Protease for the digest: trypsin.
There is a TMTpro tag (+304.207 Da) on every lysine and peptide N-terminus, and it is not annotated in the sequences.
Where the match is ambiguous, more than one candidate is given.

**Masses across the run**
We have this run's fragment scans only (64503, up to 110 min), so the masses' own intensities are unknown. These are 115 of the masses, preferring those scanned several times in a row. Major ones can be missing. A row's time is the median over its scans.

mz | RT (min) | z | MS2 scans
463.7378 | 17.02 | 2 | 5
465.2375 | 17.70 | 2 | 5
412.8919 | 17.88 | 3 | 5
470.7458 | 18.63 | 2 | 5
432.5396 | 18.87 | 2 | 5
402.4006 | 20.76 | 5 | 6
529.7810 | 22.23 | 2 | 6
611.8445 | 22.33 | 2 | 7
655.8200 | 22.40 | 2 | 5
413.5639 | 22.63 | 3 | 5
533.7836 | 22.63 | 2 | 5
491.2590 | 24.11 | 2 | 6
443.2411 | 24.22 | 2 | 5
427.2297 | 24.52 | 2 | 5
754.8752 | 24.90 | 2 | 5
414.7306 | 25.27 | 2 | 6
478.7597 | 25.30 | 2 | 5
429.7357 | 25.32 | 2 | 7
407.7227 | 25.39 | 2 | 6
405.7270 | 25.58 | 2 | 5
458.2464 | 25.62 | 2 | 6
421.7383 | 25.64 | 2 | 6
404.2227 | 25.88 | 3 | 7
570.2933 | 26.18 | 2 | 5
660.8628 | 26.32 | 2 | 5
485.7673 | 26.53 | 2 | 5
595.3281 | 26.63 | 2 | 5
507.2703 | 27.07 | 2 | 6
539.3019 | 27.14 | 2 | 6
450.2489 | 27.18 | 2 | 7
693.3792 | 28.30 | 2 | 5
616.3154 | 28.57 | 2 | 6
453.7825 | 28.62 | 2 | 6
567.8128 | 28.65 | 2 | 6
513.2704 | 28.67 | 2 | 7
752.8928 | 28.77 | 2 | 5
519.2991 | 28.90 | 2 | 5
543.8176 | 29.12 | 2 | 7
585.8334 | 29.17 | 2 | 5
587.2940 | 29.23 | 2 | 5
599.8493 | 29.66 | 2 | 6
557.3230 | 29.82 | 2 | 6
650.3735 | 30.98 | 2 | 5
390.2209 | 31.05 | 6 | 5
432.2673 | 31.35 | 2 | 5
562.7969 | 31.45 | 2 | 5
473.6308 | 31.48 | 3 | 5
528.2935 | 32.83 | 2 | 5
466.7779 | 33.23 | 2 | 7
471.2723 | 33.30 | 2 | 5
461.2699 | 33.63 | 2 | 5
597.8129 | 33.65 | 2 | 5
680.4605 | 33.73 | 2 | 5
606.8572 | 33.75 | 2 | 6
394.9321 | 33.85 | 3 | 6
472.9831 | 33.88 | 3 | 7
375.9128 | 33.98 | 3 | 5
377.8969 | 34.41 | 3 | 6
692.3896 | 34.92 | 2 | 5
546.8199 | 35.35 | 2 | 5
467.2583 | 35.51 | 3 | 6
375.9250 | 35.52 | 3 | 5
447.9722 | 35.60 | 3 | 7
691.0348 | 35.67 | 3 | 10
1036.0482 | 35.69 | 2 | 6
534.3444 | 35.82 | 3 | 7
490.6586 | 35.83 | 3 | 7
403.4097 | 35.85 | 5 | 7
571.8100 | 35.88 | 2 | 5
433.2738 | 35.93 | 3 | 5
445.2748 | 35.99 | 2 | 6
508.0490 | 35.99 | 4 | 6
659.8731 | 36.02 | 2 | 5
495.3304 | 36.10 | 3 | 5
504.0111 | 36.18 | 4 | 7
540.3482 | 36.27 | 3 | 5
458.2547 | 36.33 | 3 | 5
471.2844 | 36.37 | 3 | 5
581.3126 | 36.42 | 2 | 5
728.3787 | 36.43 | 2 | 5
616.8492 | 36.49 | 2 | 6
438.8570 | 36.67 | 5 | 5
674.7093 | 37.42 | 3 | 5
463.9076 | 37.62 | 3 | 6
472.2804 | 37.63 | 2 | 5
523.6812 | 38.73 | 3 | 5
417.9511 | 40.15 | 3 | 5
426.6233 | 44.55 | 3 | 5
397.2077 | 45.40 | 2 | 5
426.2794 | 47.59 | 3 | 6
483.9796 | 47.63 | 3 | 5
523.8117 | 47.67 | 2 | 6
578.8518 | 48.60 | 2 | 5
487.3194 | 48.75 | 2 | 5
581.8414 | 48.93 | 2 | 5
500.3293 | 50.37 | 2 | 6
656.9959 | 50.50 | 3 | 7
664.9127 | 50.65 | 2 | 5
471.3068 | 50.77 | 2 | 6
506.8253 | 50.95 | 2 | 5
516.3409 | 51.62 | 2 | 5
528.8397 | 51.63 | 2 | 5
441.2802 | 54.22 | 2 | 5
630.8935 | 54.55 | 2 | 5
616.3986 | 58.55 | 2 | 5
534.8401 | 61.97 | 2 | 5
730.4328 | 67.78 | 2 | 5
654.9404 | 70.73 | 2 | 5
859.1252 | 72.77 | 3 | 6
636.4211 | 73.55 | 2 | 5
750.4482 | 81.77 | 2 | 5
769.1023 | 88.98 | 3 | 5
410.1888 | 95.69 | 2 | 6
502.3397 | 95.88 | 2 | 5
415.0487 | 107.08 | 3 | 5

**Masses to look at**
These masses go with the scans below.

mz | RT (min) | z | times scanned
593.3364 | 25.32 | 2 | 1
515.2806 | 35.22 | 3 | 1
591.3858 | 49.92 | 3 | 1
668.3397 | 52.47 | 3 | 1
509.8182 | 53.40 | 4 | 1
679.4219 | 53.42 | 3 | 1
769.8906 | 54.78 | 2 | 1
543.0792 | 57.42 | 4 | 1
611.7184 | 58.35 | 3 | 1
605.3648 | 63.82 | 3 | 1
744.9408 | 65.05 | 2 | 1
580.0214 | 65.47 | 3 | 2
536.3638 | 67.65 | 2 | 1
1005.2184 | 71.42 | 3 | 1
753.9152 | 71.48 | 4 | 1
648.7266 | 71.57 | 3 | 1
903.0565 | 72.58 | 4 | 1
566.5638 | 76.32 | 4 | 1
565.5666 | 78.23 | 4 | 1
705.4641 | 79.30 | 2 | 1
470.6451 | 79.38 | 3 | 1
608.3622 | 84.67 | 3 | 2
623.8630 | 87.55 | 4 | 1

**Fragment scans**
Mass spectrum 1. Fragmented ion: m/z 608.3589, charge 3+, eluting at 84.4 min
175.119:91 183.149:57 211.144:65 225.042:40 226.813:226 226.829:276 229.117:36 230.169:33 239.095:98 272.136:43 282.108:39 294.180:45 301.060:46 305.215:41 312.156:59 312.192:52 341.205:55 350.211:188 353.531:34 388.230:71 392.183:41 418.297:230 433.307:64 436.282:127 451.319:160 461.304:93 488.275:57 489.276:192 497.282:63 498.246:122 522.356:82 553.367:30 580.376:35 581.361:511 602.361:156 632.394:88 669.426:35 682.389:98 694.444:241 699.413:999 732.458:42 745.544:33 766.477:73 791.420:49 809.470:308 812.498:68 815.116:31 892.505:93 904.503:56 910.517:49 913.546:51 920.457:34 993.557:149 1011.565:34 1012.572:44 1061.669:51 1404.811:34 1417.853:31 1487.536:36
Peptide matches:
1) LYLDTTLPLTVNR	99%
Marked peaks: 175.12 [y1], 183.15 [internal LP-CO], 211.14 [internal LP], 229.12 [internal LD], 272.14 [y2-NH3], 294.18 [internal TLP-H2O], 305.22 [whole tag], 312.19 [internal TLP], 341.21 [y6-H2O++], 350.21 [y6++], 388.23 [y3], 392.18 [internal YLD], 418.30 [b1], 489.28 [y4], 553.37 [a2], 581.36 [b2], 602.36 [y5], 682.39 [y6-NH3], 694.44 [b3], 699.41 [y6], 809.47 [b4], 812.50 [y7], 892.51 [b5-H2O], 910.52 [b5], 913.55 [y8], 993.56 [b6-H2O], 1011.57 [b6]

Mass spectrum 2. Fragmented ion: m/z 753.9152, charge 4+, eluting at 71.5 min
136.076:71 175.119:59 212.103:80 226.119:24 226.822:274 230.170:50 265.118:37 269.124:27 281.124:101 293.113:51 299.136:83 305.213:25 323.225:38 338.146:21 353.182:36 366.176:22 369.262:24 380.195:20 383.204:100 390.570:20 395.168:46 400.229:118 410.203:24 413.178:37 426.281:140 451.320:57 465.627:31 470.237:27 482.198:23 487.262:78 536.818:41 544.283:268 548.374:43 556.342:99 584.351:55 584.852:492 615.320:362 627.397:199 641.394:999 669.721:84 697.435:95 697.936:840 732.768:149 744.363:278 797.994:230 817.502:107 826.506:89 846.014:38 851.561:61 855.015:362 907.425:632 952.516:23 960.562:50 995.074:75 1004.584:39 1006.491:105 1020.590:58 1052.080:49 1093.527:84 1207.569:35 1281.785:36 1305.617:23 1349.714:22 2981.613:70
Peptide matches:
1) KNPYGIILSGGPNSVYEAGSPQR	99%
Marked peaks: 136.08 [imm. Y], 175.12 [y1], 212.10 [internal NP], 226.12 [internal PQ], 265.12 [internal YE-CO], 269.12 [internal GPN], 281.12 [internal PNS-H2O], 293.11 [internal YE], 299.14 [internal PNS], 305.21 [whole tag], 369.26 [b1++], 383.20 [y3-NH3], 400.23 [y3], 426.28 [b2++], 470.24 [y4-NH3], 487.26 [y4], 544.28 [y5], 556.34 [b4++], 584.85 [b5++], 615.32 [y6], 641.39 [b6++], 697.94 [b7++], 744.36 [y7], 797.99 [b9++], 817.50 [b10-H2O++], 826.51 [b10++], 846.01 [b11-H2O++], 851.56 [b2], 855.02 [b11++], 907.43 [y8], 960.56 [b13++], 995.07 [b14-H2O++], 1006.49 [y9], 1093.53 [y10], 1207.57 [y11], 1281.79 [b6]

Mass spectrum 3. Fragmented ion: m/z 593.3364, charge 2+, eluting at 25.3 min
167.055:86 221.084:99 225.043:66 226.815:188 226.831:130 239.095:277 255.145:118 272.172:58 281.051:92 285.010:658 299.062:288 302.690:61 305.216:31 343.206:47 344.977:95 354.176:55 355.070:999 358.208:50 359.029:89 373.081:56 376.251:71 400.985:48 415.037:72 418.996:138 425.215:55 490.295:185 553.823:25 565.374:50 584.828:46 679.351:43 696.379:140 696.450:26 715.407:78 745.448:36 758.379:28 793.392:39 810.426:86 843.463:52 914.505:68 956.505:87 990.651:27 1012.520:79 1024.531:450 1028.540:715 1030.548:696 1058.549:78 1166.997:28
Peptide matches:
1) ANPQQAPR	90%
Marked peaks: 255.15 [y2-NH3], 272.17 [y2], 305.22 [whole tag], 343.21 [y3], 376.25 [b1], 490.30 [b2], 584.83 [parent-NH3++], 679.35 [y6-NH3], 696.38 [y6], 715.41 [b4], 793.39 [y7-NH3], 810.43 [y7], 843.46 [b5], 914.51 [b6]

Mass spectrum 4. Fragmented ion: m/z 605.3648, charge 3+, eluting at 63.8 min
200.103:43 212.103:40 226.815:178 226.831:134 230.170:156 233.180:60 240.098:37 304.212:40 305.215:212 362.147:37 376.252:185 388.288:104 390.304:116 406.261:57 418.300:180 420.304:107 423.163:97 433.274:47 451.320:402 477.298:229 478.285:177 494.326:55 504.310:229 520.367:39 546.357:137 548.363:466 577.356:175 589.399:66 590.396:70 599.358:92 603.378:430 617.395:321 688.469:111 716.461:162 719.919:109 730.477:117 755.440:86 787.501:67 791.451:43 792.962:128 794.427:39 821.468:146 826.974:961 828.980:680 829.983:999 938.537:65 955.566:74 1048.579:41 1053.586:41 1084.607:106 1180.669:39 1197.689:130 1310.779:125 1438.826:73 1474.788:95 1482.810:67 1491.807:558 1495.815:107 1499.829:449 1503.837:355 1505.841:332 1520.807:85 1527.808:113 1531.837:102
Peptide matches:
1) AQLLENSFKR	99%
Marked peaks: 304.21 [y2++], 305.22 [whole tag], 376.25 [b1], 478.29 [y5++], 504.31 [b2], 589.40 [a3], 590.40 [y2-NH3], 617.40 [b3], 719.92 [y9++], 730.48 [b4], 938.54 [y5-NH3], 955.57 [y5], 1084.61 [y6], 1180.67 [y7-NH3], 1197.69 [y7], 1310.78 [y8], 1438.83 [y9]

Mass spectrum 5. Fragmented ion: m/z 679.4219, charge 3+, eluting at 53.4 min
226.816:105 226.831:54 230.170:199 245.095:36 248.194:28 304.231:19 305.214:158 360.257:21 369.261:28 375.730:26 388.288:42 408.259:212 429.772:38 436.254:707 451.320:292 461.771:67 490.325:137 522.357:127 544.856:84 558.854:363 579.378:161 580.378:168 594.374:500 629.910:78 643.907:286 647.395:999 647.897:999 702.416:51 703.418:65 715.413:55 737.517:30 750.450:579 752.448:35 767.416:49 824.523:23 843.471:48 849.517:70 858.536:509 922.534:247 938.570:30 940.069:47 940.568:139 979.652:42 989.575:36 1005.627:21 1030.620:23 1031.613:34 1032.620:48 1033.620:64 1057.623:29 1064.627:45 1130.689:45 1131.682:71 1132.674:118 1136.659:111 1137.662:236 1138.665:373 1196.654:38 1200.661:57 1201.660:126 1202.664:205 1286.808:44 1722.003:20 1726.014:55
Peptide matches:
1) KLEHAVPMAK	99%
Marked peaks: 305.21 [whole tag], 369.26 [b1++], 375.73 [y4++], 451.32 [y1], 490.33 [b3++], 522.36 [y2], 558.85 [b4++], 594.37 [b5++], 643.91 [b6++], 737.52 [b1], 750.45 [y4], 849.52 [y5], 979.65 [b3], 1057.62 [y7], 1286.81 [b6]

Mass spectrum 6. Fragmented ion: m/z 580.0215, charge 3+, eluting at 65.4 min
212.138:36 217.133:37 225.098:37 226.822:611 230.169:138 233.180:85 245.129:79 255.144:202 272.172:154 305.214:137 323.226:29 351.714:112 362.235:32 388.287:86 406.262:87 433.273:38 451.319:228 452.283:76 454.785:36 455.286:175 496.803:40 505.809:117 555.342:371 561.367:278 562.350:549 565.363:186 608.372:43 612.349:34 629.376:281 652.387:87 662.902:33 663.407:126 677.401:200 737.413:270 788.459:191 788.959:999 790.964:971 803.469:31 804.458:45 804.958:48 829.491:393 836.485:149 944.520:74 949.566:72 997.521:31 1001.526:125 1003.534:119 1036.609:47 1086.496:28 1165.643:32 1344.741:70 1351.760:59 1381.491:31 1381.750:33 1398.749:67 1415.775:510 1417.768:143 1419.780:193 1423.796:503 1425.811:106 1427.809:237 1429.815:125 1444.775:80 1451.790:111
Peptide matches:
1) GKDTVPFLPR	99%
Marked peaks: 255.14 [y2-NH3], 272.17 [y2], 305.21 [whole tag], 362.24 [b1], 455.29 [b3++], 496.80 [b4-H2O++], 505.81 [b4++], 555.34 [b5++], 612.35 [y5-NH3], 629.38 [y5], 677.40 [b7++], 829.49 [y7], 944.52 [y8]
Further peaks fit a co-eluting peptide: FVGEVLSHNK/3 at m/z 580.01, with 451.32 [y1], 565.36 [y2], 608.37 [b3], 737.41 [b4], 836.49 [b5], 949.57 [b6]

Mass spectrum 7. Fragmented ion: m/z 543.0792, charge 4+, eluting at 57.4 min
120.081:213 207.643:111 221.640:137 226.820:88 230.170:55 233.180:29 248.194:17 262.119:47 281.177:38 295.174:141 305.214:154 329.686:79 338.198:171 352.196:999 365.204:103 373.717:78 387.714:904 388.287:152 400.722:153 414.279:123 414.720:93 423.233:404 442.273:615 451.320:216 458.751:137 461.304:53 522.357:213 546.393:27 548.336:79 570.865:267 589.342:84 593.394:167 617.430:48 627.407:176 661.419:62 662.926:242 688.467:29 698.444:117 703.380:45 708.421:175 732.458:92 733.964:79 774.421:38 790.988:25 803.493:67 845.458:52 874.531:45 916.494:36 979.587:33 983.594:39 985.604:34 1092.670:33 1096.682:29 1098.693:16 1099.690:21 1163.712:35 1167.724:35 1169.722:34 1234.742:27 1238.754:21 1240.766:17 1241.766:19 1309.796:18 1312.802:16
Peptide matches:
1) HFNAAALKDAAK	99%
Marked peaks: 120.08 [imm. F], 221.64 [b1++], 262.12 [internal FN], 295.17 [b2++], 305.21 [whole tag], 352.20 [b3++], 387.71 [b4++], 414.28 [a1], 414.72 [b5-NH3++], 423.23 [b5++], 442.27 [b1], 451.32 [y1], 458.75 [b6++], 522.36 [y2], 546.39 [internal LK], 548.34 [internal KD], 570.87 [y5++], 589.34 [b2], 593.39 [y3], 617.43 [internal ALK], 627.41 [y6++], 661.42 [internal LKD], 662.93 [y7++], 688.47 [internal AALK], 698.44 [y8++], 703.38 [b3], 708.42 [y4], 732.46 [internal ALKD], 733.96 [y9++], 774.42 [b4], 790.99 [y10++], 845.46 [b5], 916.49 [b6]

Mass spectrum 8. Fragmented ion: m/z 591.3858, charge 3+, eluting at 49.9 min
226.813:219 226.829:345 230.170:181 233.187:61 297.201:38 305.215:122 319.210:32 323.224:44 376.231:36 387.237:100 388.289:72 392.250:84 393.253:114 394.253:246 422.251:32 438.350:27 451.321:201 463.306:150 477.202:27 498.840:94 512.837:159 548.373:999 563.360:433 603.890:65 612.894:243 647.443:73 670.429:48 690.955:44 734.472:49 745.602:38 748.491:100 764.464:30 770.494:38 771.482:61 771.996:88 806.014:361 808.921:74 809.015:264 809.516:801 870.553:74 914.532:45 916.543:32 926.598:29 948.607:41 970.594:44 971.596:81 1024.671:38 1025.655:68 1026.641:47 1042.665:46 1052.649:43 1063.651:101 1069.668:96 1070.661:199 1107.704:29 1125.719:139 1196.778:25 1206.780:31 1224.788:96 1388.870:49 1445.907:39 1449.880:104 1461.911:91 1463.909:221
Peptide matches:
1) SKTVTVPK	99%
Marked peaks: 305.22 [whole tag], 392.25 [b1], 451.32 [y1], 463.31 [b3++], 512.84 [b4++], 548.37 [y2], 563.36 [b5++], 603.89 [b6-H2O++], 612.89 [b6++], 647.44 [y3], 690.96 [y7++], 734.47 [internal KTVT], 748.49 [y4], 948.61 [y6], 1024.67 [b4], 1107.70 [b5-H2O], 1125.72 [b5], 1206.78 [b6-H2O], 1224.79 [b6]

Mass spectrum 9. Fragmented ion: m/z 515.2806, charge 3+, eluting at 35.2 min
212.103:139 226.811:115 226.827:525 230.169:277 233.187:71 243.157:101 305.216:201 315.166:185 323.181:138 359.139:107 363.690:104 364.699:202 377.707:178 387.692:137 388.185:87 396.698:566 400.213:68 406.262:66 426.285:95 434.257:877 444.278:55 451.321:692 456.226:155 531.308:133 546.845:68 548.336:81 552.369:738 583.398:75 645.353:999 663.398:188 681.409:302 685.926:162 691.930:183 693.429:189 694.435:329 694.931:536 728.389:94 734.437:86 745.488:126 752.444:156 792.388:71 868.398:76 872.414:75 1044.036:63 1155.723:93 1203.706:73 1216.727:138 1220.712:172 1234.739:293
Peptide matches:
1) EPNM(+15.99)AETK	99%
Marked peaks: 212.10 [internal PN], 305.22 [whole tag], 359.14 [internal PNM(+15.99)], 406.26 [a1], 434.26 [b1], 451.32 [y1], 531.31 [b2], 552.37 [y2], 645.35 [b3], 663.40 [y3-H2O], 681.41 [y3], 728.39 [b4-CH4SO], 734.44 [y4-H2O], 752.44 [y4], 792.39 [b4]

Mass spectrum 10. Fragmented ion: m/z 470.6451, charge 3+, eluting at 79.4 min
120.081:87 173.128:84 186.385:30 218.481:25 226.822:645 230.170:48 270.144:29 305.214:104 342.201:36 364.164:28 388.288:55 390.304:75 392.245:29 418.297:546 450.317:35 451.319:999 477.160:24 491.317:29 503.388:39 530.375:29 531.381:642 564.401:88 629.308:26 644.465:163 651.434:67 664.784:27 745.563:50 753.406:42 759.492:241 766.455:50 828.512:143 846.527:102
Peptide matches:
1) IILDSIK	99%
Marked peaks: 305.21 [whole tag], 342.20 [internal ILD], 390.30 [a1], 418.30 [b1], 451.32 [y1], 503.39 [a2], 531.38 [b2], 564.40 [y2], 644.47 [b3], 651.43 [y3], 759.49 [b4], 766.46 [y4], 828.51 [b5-H2O], 846.53 [b5]

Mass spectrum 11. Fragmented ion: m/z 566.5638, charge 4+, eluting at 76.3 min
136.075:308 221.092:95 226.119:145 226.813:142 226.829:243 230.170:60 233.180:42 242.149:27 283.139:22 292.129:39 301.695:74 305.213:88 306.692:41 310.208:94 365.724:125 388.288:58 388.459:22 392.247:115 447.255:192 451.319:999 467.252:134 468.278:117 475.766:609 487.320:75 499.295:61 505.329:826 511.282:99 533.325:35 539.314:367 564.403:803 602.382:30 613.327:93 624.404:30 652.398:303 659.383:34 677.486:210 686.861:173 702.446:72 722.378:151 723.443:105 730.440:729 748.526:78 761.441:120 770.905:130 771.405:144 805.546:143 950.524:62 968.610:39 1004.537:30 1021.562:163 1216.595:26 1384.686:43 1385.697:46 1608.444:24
Peptide matches:
1) YAIAPAFTW(+3.99)RPDDK	80%
2) another sequence or form	20%
Marked peaks: 136.08 [imm. Y], 305.21 [whole tag], 451.32 [y1], 468.28 [b1], 539.31 [b2], 613.33 [y7++], 624.40 [a3], 652.40 [b3], 686.86 [y8++], 722.38 [y9++], 770.91 [y10++], 771.41 [y10++ iso1]

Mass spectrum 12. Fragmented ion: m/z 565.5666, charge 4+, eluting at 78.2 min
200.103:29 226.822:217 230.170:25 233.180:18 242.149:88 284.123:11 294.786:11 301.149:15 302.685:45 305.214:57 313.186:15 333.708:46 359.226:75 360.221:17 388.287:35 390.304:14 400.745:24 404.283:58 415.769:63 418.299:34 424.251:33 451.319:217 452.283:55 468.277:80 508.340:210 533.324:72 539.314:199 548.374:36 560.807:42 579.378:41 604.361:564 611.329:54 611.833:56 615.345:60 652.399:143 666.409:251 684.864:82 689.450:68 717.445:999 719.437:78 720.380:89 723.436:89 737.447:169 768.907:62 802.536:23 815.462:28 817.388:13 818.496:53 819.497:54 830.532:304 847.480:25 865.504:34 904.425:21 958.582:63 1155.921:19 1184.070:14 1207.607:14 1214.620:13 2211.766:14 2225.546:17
Peptide matches:
1) YAIAPAFTWRPDDK	99%
Marked peaks: 305.21 [whole tag], 451.32 [y1], 468.28 [b1], 539.31 [b2], 560.81 [y6++], 611.33 [y7++], 611.83 [y7++ iso1], 652.40 [b3], 684.86 [y8++], 720.38 [y9++], 723.44 [b4], 768.91 [y10++]

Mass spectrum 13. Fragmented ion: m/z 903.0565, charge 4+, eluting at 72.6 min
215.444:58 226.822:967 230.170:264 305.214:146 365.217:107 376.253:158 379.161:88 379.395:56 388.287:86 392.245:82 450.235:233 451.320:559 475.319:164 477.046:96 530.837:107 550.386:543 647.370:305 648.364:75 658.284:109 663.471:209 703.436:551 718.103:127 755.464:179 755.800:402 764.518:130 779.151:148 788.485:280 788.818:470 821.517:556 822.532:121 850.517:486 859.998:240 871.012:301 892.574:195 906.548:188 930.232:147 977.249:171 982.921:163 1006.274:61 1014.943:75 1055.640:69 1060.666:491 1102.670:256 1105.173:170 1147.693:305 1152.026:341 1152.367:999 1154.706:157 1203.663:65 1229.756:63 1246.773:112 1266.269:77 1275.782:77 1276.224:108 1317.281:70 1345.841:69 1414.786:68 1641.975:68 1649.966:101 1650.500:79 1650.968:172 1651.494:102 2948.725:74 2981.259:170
Peptide matches:
1) AVGDGVAVKPTDKIVVSPAAGTIVK	99%
Marked peaks: 305.21 [whole tag], 376.25 [b1], 451.32 [y1], 475.32 [b2], 530.84 [y8++], 550.39 [y2], 647.37 [b4], 663.47 [y3], 703.44 [b9++], 755.46 [b14+++], 755.80 [b14+++ iso1], 764.52 [y4], 788.49 [b15+++], 788.82 [b15+++ iso1], 821.52 [b16+++], 850.52 [b17+++], 860.00 [b12++], 892.57 [y6], 906.55 [b19+++], 930.23 [b20+++], 982.92 [b22+++], 1060.67 [y8], 1102.67 [y16++], 1147.69 [y9], 1229.76 [y10-NH3], 1246.77 [y10], 1266.27 [b17-H2O++], 1345.84 [y11]

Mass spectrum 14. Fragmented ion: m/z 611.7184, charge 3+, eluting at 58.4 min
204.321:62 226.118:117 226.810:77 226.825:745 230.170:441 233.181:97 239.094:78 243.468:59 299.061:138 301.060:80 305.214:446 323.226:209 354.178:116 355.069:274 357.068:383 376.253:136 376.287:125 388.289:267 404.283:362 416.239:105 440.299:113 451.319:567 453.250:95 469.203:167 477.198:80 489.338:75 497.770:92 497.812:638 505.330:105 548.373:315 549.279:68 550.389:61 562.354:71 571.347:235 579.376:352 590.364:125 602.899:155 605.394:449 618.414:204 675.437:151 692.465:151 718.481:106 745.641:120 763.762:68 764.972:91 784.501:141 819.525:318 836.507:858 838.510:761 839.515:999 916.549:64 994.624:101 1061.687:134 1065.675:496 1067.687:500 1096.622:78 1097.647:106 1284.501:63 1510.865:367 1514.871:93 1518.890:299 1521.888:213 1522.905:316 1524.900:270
Peptide matches:
1) KAADFIQK	99%
Marked peaks: 305.21 [whole tag], 440.30 [b3++], 451.32 [y1], 497.81 [b4++], 562.35 [y2-NH3], 571.35 [b5++], 579.38 [y2], 675.44 [y3-NH3], 692.47 [y3], 839.52 [y4], 994.62 [b4], 1096.62 [y7]

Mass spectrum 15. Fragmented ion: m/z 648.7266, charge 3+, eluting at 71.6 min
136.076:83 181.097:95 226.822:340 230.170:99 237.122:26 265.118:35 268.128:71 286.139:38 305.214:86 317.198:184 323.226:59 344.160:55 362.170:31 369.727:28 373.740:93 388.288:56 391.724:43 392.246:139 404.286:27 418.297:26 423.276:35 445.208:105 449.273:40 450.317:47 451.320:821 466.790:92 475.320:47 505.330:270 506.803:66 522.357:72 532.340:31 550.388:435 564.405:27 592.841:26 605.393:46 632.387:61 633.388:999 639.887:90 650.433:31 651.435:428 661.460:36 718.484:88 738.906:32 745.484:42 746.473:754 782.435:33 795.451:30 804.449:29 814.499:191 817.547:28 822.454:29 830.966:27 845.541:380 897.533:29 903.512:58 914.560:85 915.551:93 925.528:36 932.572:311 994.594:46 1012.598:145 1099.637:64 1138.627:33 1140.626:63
Peptide matches:
1) SIQIVSPTYTVK	99%
Marked peaks: 136.08 [imm. Y], 237.12 [internal TY-CO], 265.12 [internal TY], 268.13 [internal SPT-H2O], 286.14 [internal SPT], 305.21 [whole tag], 344.16 [internal PTY-H2O], 362.17 [internal PTY], 392.25 [b1], 449.27 [y5-H2O++], 451.32 [y1], 505.33 [b2], 506.80 [y6++], 550.39 [y2], 605.39 [a3], 633.39 [b3], 651.44 [y3], 746.47 [b4], 814.50 [y4], 817.55 [a5], 845.54 [b5], 897.53 [y5-H2O], 914.56 [b6-H2O], 915.55 [y5], 932.57 [b6], 994.59 [y6-H2O], 1012.60 [y6], 1099.64 [y7]

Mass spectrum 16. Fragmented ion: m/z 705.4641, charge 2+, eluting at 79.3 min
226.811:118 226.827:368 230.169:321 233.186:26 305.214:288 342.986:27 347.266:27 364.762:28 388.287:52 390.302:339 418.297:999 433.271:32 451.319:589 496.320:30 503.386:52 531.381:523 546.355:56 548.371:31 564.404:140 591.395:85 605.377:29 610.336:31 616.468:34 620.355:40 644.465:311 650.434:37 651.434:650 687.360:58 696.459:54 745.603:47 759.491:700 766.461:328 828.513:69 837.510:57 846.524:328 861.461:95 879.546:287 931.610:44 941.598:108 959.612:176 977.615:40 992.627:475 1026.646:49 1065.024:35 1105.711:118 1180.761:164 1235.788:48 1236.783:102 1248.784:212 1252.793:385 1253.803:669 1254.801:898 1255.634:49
The same neutral mass as scan 10, in a different charge state and at about the same time. Shared peaks include that scan's b2, b3, b4, b5, y1, y2, y3 and y4.
Peptide matches:
1) IILDSIK	99%
Marked peaks: 305.21 [whole tag], 390.30 [a1], 418.30 [b1], 451.32 [y1], 503.39 [a2], 531.38 [b2], 564.40 [y2], 616.47 [a3], 644.47 [b3], 651.43 [y3], 696.46 [parent-H2O++], 759.49 [b4], 766.46 [y4], 828.51 [b5-H2O], 846.52 [b5], 879.55 [y5], 931.61 [a6], 941.60 [b6-H2O], 959.61 [b6], 992.63 [y6]

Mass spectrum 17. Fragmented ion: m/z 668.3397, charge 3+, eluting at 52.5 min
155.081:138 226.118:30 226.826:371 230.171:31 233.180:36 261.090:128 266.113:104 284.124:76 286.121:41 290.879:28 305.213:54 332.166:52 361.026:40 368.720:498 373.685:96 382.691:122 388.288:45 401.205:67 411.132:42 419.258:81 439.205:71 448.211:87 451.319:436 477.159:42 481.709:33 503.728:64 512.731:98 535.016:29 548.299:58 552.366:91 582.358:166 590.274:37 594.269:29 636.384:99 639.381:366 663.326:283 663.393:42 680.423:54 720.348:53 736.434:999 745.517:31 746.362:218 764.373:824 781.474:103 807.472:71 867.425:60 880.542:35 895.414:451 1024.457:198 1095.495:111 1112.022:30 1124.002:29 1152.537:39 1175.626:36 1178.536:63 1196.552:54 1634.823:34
Peptide matches:
1) NEDTMEATAPGMK	99%
Marked peaks: 155.08 [internal PG], 226.12 [internal APG], 261.09 [internal ME], 286.12 [internal PGM], 305.21 [whole tag], 368.72 [y4++], 419.26 [b1], 451.32 [y1], 548.30 [b2], 582.36 [y2], 639.38 [y3], 663.33 [b3], 736.43 [y4], 746.36 [b4-H2O], 764.37 [b4], 807.47 [y5], 895.41 [b5], 1024.46 [b6], 1095.50 [b7], 1178.54 [b8-H2O], 1196.55 [b8]

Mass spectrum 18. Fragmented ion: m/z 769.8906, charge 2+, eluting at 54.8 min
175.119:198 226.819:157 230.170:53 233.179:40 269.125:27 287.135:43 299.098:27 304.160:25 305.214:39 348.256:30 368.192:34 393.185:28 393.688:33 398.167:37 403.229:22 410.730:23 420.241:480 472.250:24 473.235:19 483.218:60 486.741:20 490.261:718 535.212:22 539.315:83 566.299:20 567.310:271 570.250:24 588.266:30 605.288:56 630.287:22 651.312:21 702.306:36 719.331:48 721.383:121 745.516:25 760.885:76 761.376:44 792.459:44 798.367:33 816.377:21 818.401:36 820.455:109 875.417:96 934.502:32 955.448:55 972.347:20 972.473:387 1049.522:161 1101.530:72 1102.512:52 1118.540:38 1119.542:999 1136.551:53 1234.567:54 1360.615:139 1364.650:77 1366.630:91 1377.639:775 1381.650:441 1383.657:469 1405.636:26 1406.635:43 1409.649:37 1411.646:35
Peptide matches:
1) DFPGVNDSVER	99%
Marked peaks: 175.12 [y1], 287.14 [y2-NH3], 304.16 [y2], 305.21 [whole tag], 368.19 [internal PGVN], 403.23 [y3], 420.24 [b1], 472.25 [y4-H2O], 473.24 [y4-NH3], 483.22 [internal PGVND], 486.74 [y9++], 490.26 [y4], 539.32 [a2], 567.31 [b2], 570.25 [internal PGVNDS], 588.27 [y5-NH3], 605.29 [y5], 702.31 [y6-NH3], 719.33 [y6], 721.38 [b4], 760.89 [parent-H2O++], 761.38 [parent-NH3++], 792.46 [a5], 818.40 [y7], 820.46 [b5], 875.42 [y8], 934.50 [b6], 955.45 [y9-NH3], 972.47 [y9], 1049.52 [b7], 1101.53 [y10-H2O], 1102.51 [y10-NH3], 1118.54 [b8-H2O], 1119.54 [y10], 1136.55 [b8]

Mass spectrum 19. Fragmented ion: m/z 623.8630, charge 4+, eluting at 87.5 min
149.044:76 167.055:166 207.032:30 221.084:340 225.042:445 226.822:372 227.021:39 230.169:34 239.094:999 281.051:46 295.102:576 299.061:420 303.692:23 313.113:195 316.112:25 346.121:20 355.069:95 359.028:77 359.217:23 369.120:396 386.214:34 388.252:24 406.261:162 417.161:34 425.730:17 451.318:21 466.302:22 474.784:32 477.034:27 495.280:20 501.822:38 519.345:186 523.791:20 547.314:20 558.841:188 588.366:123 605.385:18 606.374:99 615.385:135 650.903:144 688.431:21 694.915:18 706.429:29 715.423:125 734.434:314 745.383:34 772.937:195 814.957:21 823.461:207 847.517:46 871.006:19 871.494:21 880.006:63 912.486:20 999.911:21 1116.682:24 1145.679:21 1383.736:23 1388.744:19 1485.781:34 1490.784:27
Peptide matches:
1) TISQLTDEAINALKNPR	99%
Marked peaks: 316.11 [internal DEA], 346.12 [internal TDE], 386.21 [y3], 406.26 [b1], 417.16 [internal TDEA], 466.30 [y5++], 501.82 [y6++], 519.35 [b2], 558.84 [y7++], 588.37 [b3-H2O], 606.37 [b3], 615.39 [y8++], 650.90 [y9++], 715.42 [y10++], 734.43 [b4], 772.94 [y11++], 814.96 [y12-NH3++], 823.46 [y12++], 847.52 [b5], 871.01 [y13-H2O++], 871.49 [y13-NH3++], 880.01 [y13++], 1116.68 [y7], 1490.78 [b11]

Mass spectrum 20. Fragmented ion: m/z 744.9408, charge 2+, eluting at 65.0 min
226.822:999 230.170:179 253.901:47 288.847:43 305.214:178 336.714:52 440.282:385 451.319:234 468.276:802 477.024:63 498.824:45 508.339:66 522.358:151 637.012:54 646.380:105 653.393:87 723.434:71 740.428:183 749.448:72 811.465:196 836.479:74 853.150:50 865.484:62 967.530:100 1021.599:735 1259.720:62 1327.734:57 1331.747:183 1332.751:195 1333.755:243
Peptide matches:
1) YPIASMAK	99%
Marked peaks: 305.21 [whole tag], 440.28 [a1], 451.32 [y1], 468.28 [b1], 522.36 [y2], 653.39 [y3], 740.43 [y4], 749.45 [b4], 811.47 [y5], 836.48 [b5], 967.53 [b6], 1021.60 [y7]

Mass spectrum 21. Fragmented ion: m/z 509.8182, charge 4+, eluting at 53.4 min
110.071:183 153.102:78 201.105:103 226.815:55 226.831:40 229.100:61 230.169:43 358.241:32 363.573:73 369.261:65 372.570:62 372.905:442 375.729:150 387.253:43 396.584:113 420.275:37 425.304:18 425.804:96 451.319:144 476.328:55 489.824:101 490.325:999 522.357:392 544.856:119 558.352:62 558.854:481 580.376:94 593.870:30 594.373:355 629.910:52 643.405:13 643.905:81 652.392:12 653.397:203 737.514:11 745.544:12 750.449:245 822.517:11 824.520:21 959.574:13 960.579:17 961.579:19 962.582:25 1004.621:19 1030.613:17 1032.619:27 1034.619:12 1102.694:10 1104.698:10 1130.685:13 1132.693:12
Same neutral mass as scan 5, in a different charge state and at about the same time. Shared peaks include that scan's b3++, b4++, b5++, b6++, y1, y2, y4 and y4++.
Peptide matches:
1) KLEHAVPMAK	99%
Marked peaks: 110.07 [imm. H], 201.11 [internal PM-CO], 229.10 [internal PM], 369.26 [b1++], 372.91 [b4+++], 375.73 [y4++], 396.58 [b5+++], 425.80 [b2++], 451.32 [y1], 490.33 [b3++], 522.36 [y2], 558.85 [b4++], 594.37 [b5++], 643.91 [b6++], 653.40 [y3], 737.51 [b1], 750.45 [y4]

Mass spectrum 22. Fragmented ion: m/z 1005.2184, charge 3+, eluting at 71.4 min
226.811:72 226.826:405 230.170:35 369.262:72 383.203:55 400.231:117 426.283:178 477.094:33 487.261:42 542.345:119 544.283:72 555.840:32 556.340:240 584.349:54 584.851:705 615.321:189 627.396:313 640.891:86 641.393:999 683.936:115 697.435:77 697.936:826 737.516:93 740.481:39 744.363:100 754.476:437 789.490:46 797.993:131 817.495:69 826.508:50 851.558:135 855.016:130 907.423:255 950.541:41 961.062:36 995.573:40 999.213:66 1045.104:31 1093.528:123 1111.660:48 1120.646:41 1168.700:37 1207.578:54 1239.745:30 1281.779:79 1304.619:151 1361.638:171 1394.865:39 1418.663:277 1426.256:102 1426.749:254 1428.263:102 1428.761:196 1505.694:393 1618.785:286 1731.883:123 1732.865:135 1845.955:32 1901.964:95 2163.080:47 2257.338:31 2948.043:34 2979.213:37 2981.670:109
Peptide matches:
1) KNPYGIILSGGPNSVYEAGSPQR as its M+1 isotope	99%
Marked peaks: 369.26 [b1++], 383.20 [y3-NH3], 400.23 [y3], 426.28 [b2++], 487.26 [y4], 544.28 [y5], 556.34 [b4++], 584.85 [b5++], 615.32 [y6], 641.39 [b6++], 697.94 [b7++], 737.52 [b1], 744.36 [y7], 754.48 [b8++], 797.99 [b9++], 817.50 [b10-H2O++], 826.51 [b10++], 851.56 [b2], 855.02 [b11++], 907.42 [y8], 995.57 [b14-NH3++], 999.21 [parent-NH3+++], 1045.10 [b15-NH3++], 1093.53 [y10], 1168.70 [b5], 1207.58 [y11], 1281.78 [b6], 1304.62 [y12], 1361.64 [y13], 1394.87 [b7], 1418.66 [y14], 1505.69 [y15], 1618.79 [y16], 1901.96 [y19]

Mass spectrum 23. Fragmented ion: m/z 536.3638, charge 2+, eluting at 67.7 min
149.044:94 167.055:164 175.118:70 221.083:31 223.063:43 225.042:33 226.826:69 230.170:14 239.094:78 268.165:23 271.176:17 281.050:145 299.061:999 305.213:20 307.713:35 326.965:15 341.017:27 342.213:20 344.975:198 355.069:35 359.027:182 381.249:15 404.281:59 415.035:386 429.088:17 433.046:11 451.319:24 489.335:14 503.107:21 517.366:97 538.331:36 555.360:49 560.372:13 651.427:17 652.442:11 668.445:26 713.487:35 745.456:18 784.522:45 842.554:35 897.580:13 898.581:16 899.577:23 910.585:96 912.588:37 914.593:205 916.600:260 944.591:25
Peptide matches:
1) VIPVAIR	90%
Marked peaks: 175.12 [y1], 271.18 [y2-NH3], 305.21 [whole tag], 342.21 [y3-NH3], 404.28 [b1], 517.37 [b2], 538.33 [y5-NH3], 555.36 [y5], 668.45 [y6], 713.49 [b4], 784.52 [b5]

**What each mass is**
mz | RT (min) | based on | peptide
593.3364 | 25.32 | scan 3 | ANPQQAPR
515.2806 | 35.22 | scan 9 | EPNM(+15.99)AETK
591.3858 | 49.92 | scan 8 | SKTVTVPK
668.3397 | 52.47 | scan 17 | NEDTMEATAPGMK
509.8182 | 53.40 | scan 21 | KLEHAVPMAK
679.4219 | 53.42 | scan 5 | KLEHAVPMAK
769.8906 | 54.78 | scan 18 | DFPGVNDSVER
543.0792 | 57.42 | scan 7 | HFNAAALKDAAK
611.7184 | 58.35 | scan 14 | KAADFIQK
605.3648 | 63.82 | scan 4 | AQLLENSFKR
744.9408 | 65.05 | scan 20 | YPIASMAK
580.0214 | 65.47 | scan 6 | GKDTVPFLPR
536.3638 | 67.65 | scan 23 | VIPVAIR
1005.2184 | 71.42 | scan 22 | KNPYGIILSGGPNSVYEAGSPQR as its M+1 isotope
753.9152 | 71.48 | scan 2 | KNPYGIILSGGPNSVYEAGSPQR
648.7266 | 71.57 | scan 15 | SIQIVSPTYTVK
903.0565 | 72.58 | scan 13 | AVGDGVAVKPTDKIVVSPAAGTIVK
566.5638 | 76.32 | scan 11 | YAIAPAFTW(+3.99)RPDDK (uncertain)
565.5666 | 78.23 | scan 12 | YAIAPAFTWRPDDK
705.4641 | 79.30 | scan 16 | IILDSIK
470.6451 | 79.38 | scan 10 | IILDSIK
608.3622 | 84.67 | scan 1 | LYLDTTLPLTVNR
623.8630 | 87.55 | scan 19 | TISQLTDEAINALKNPR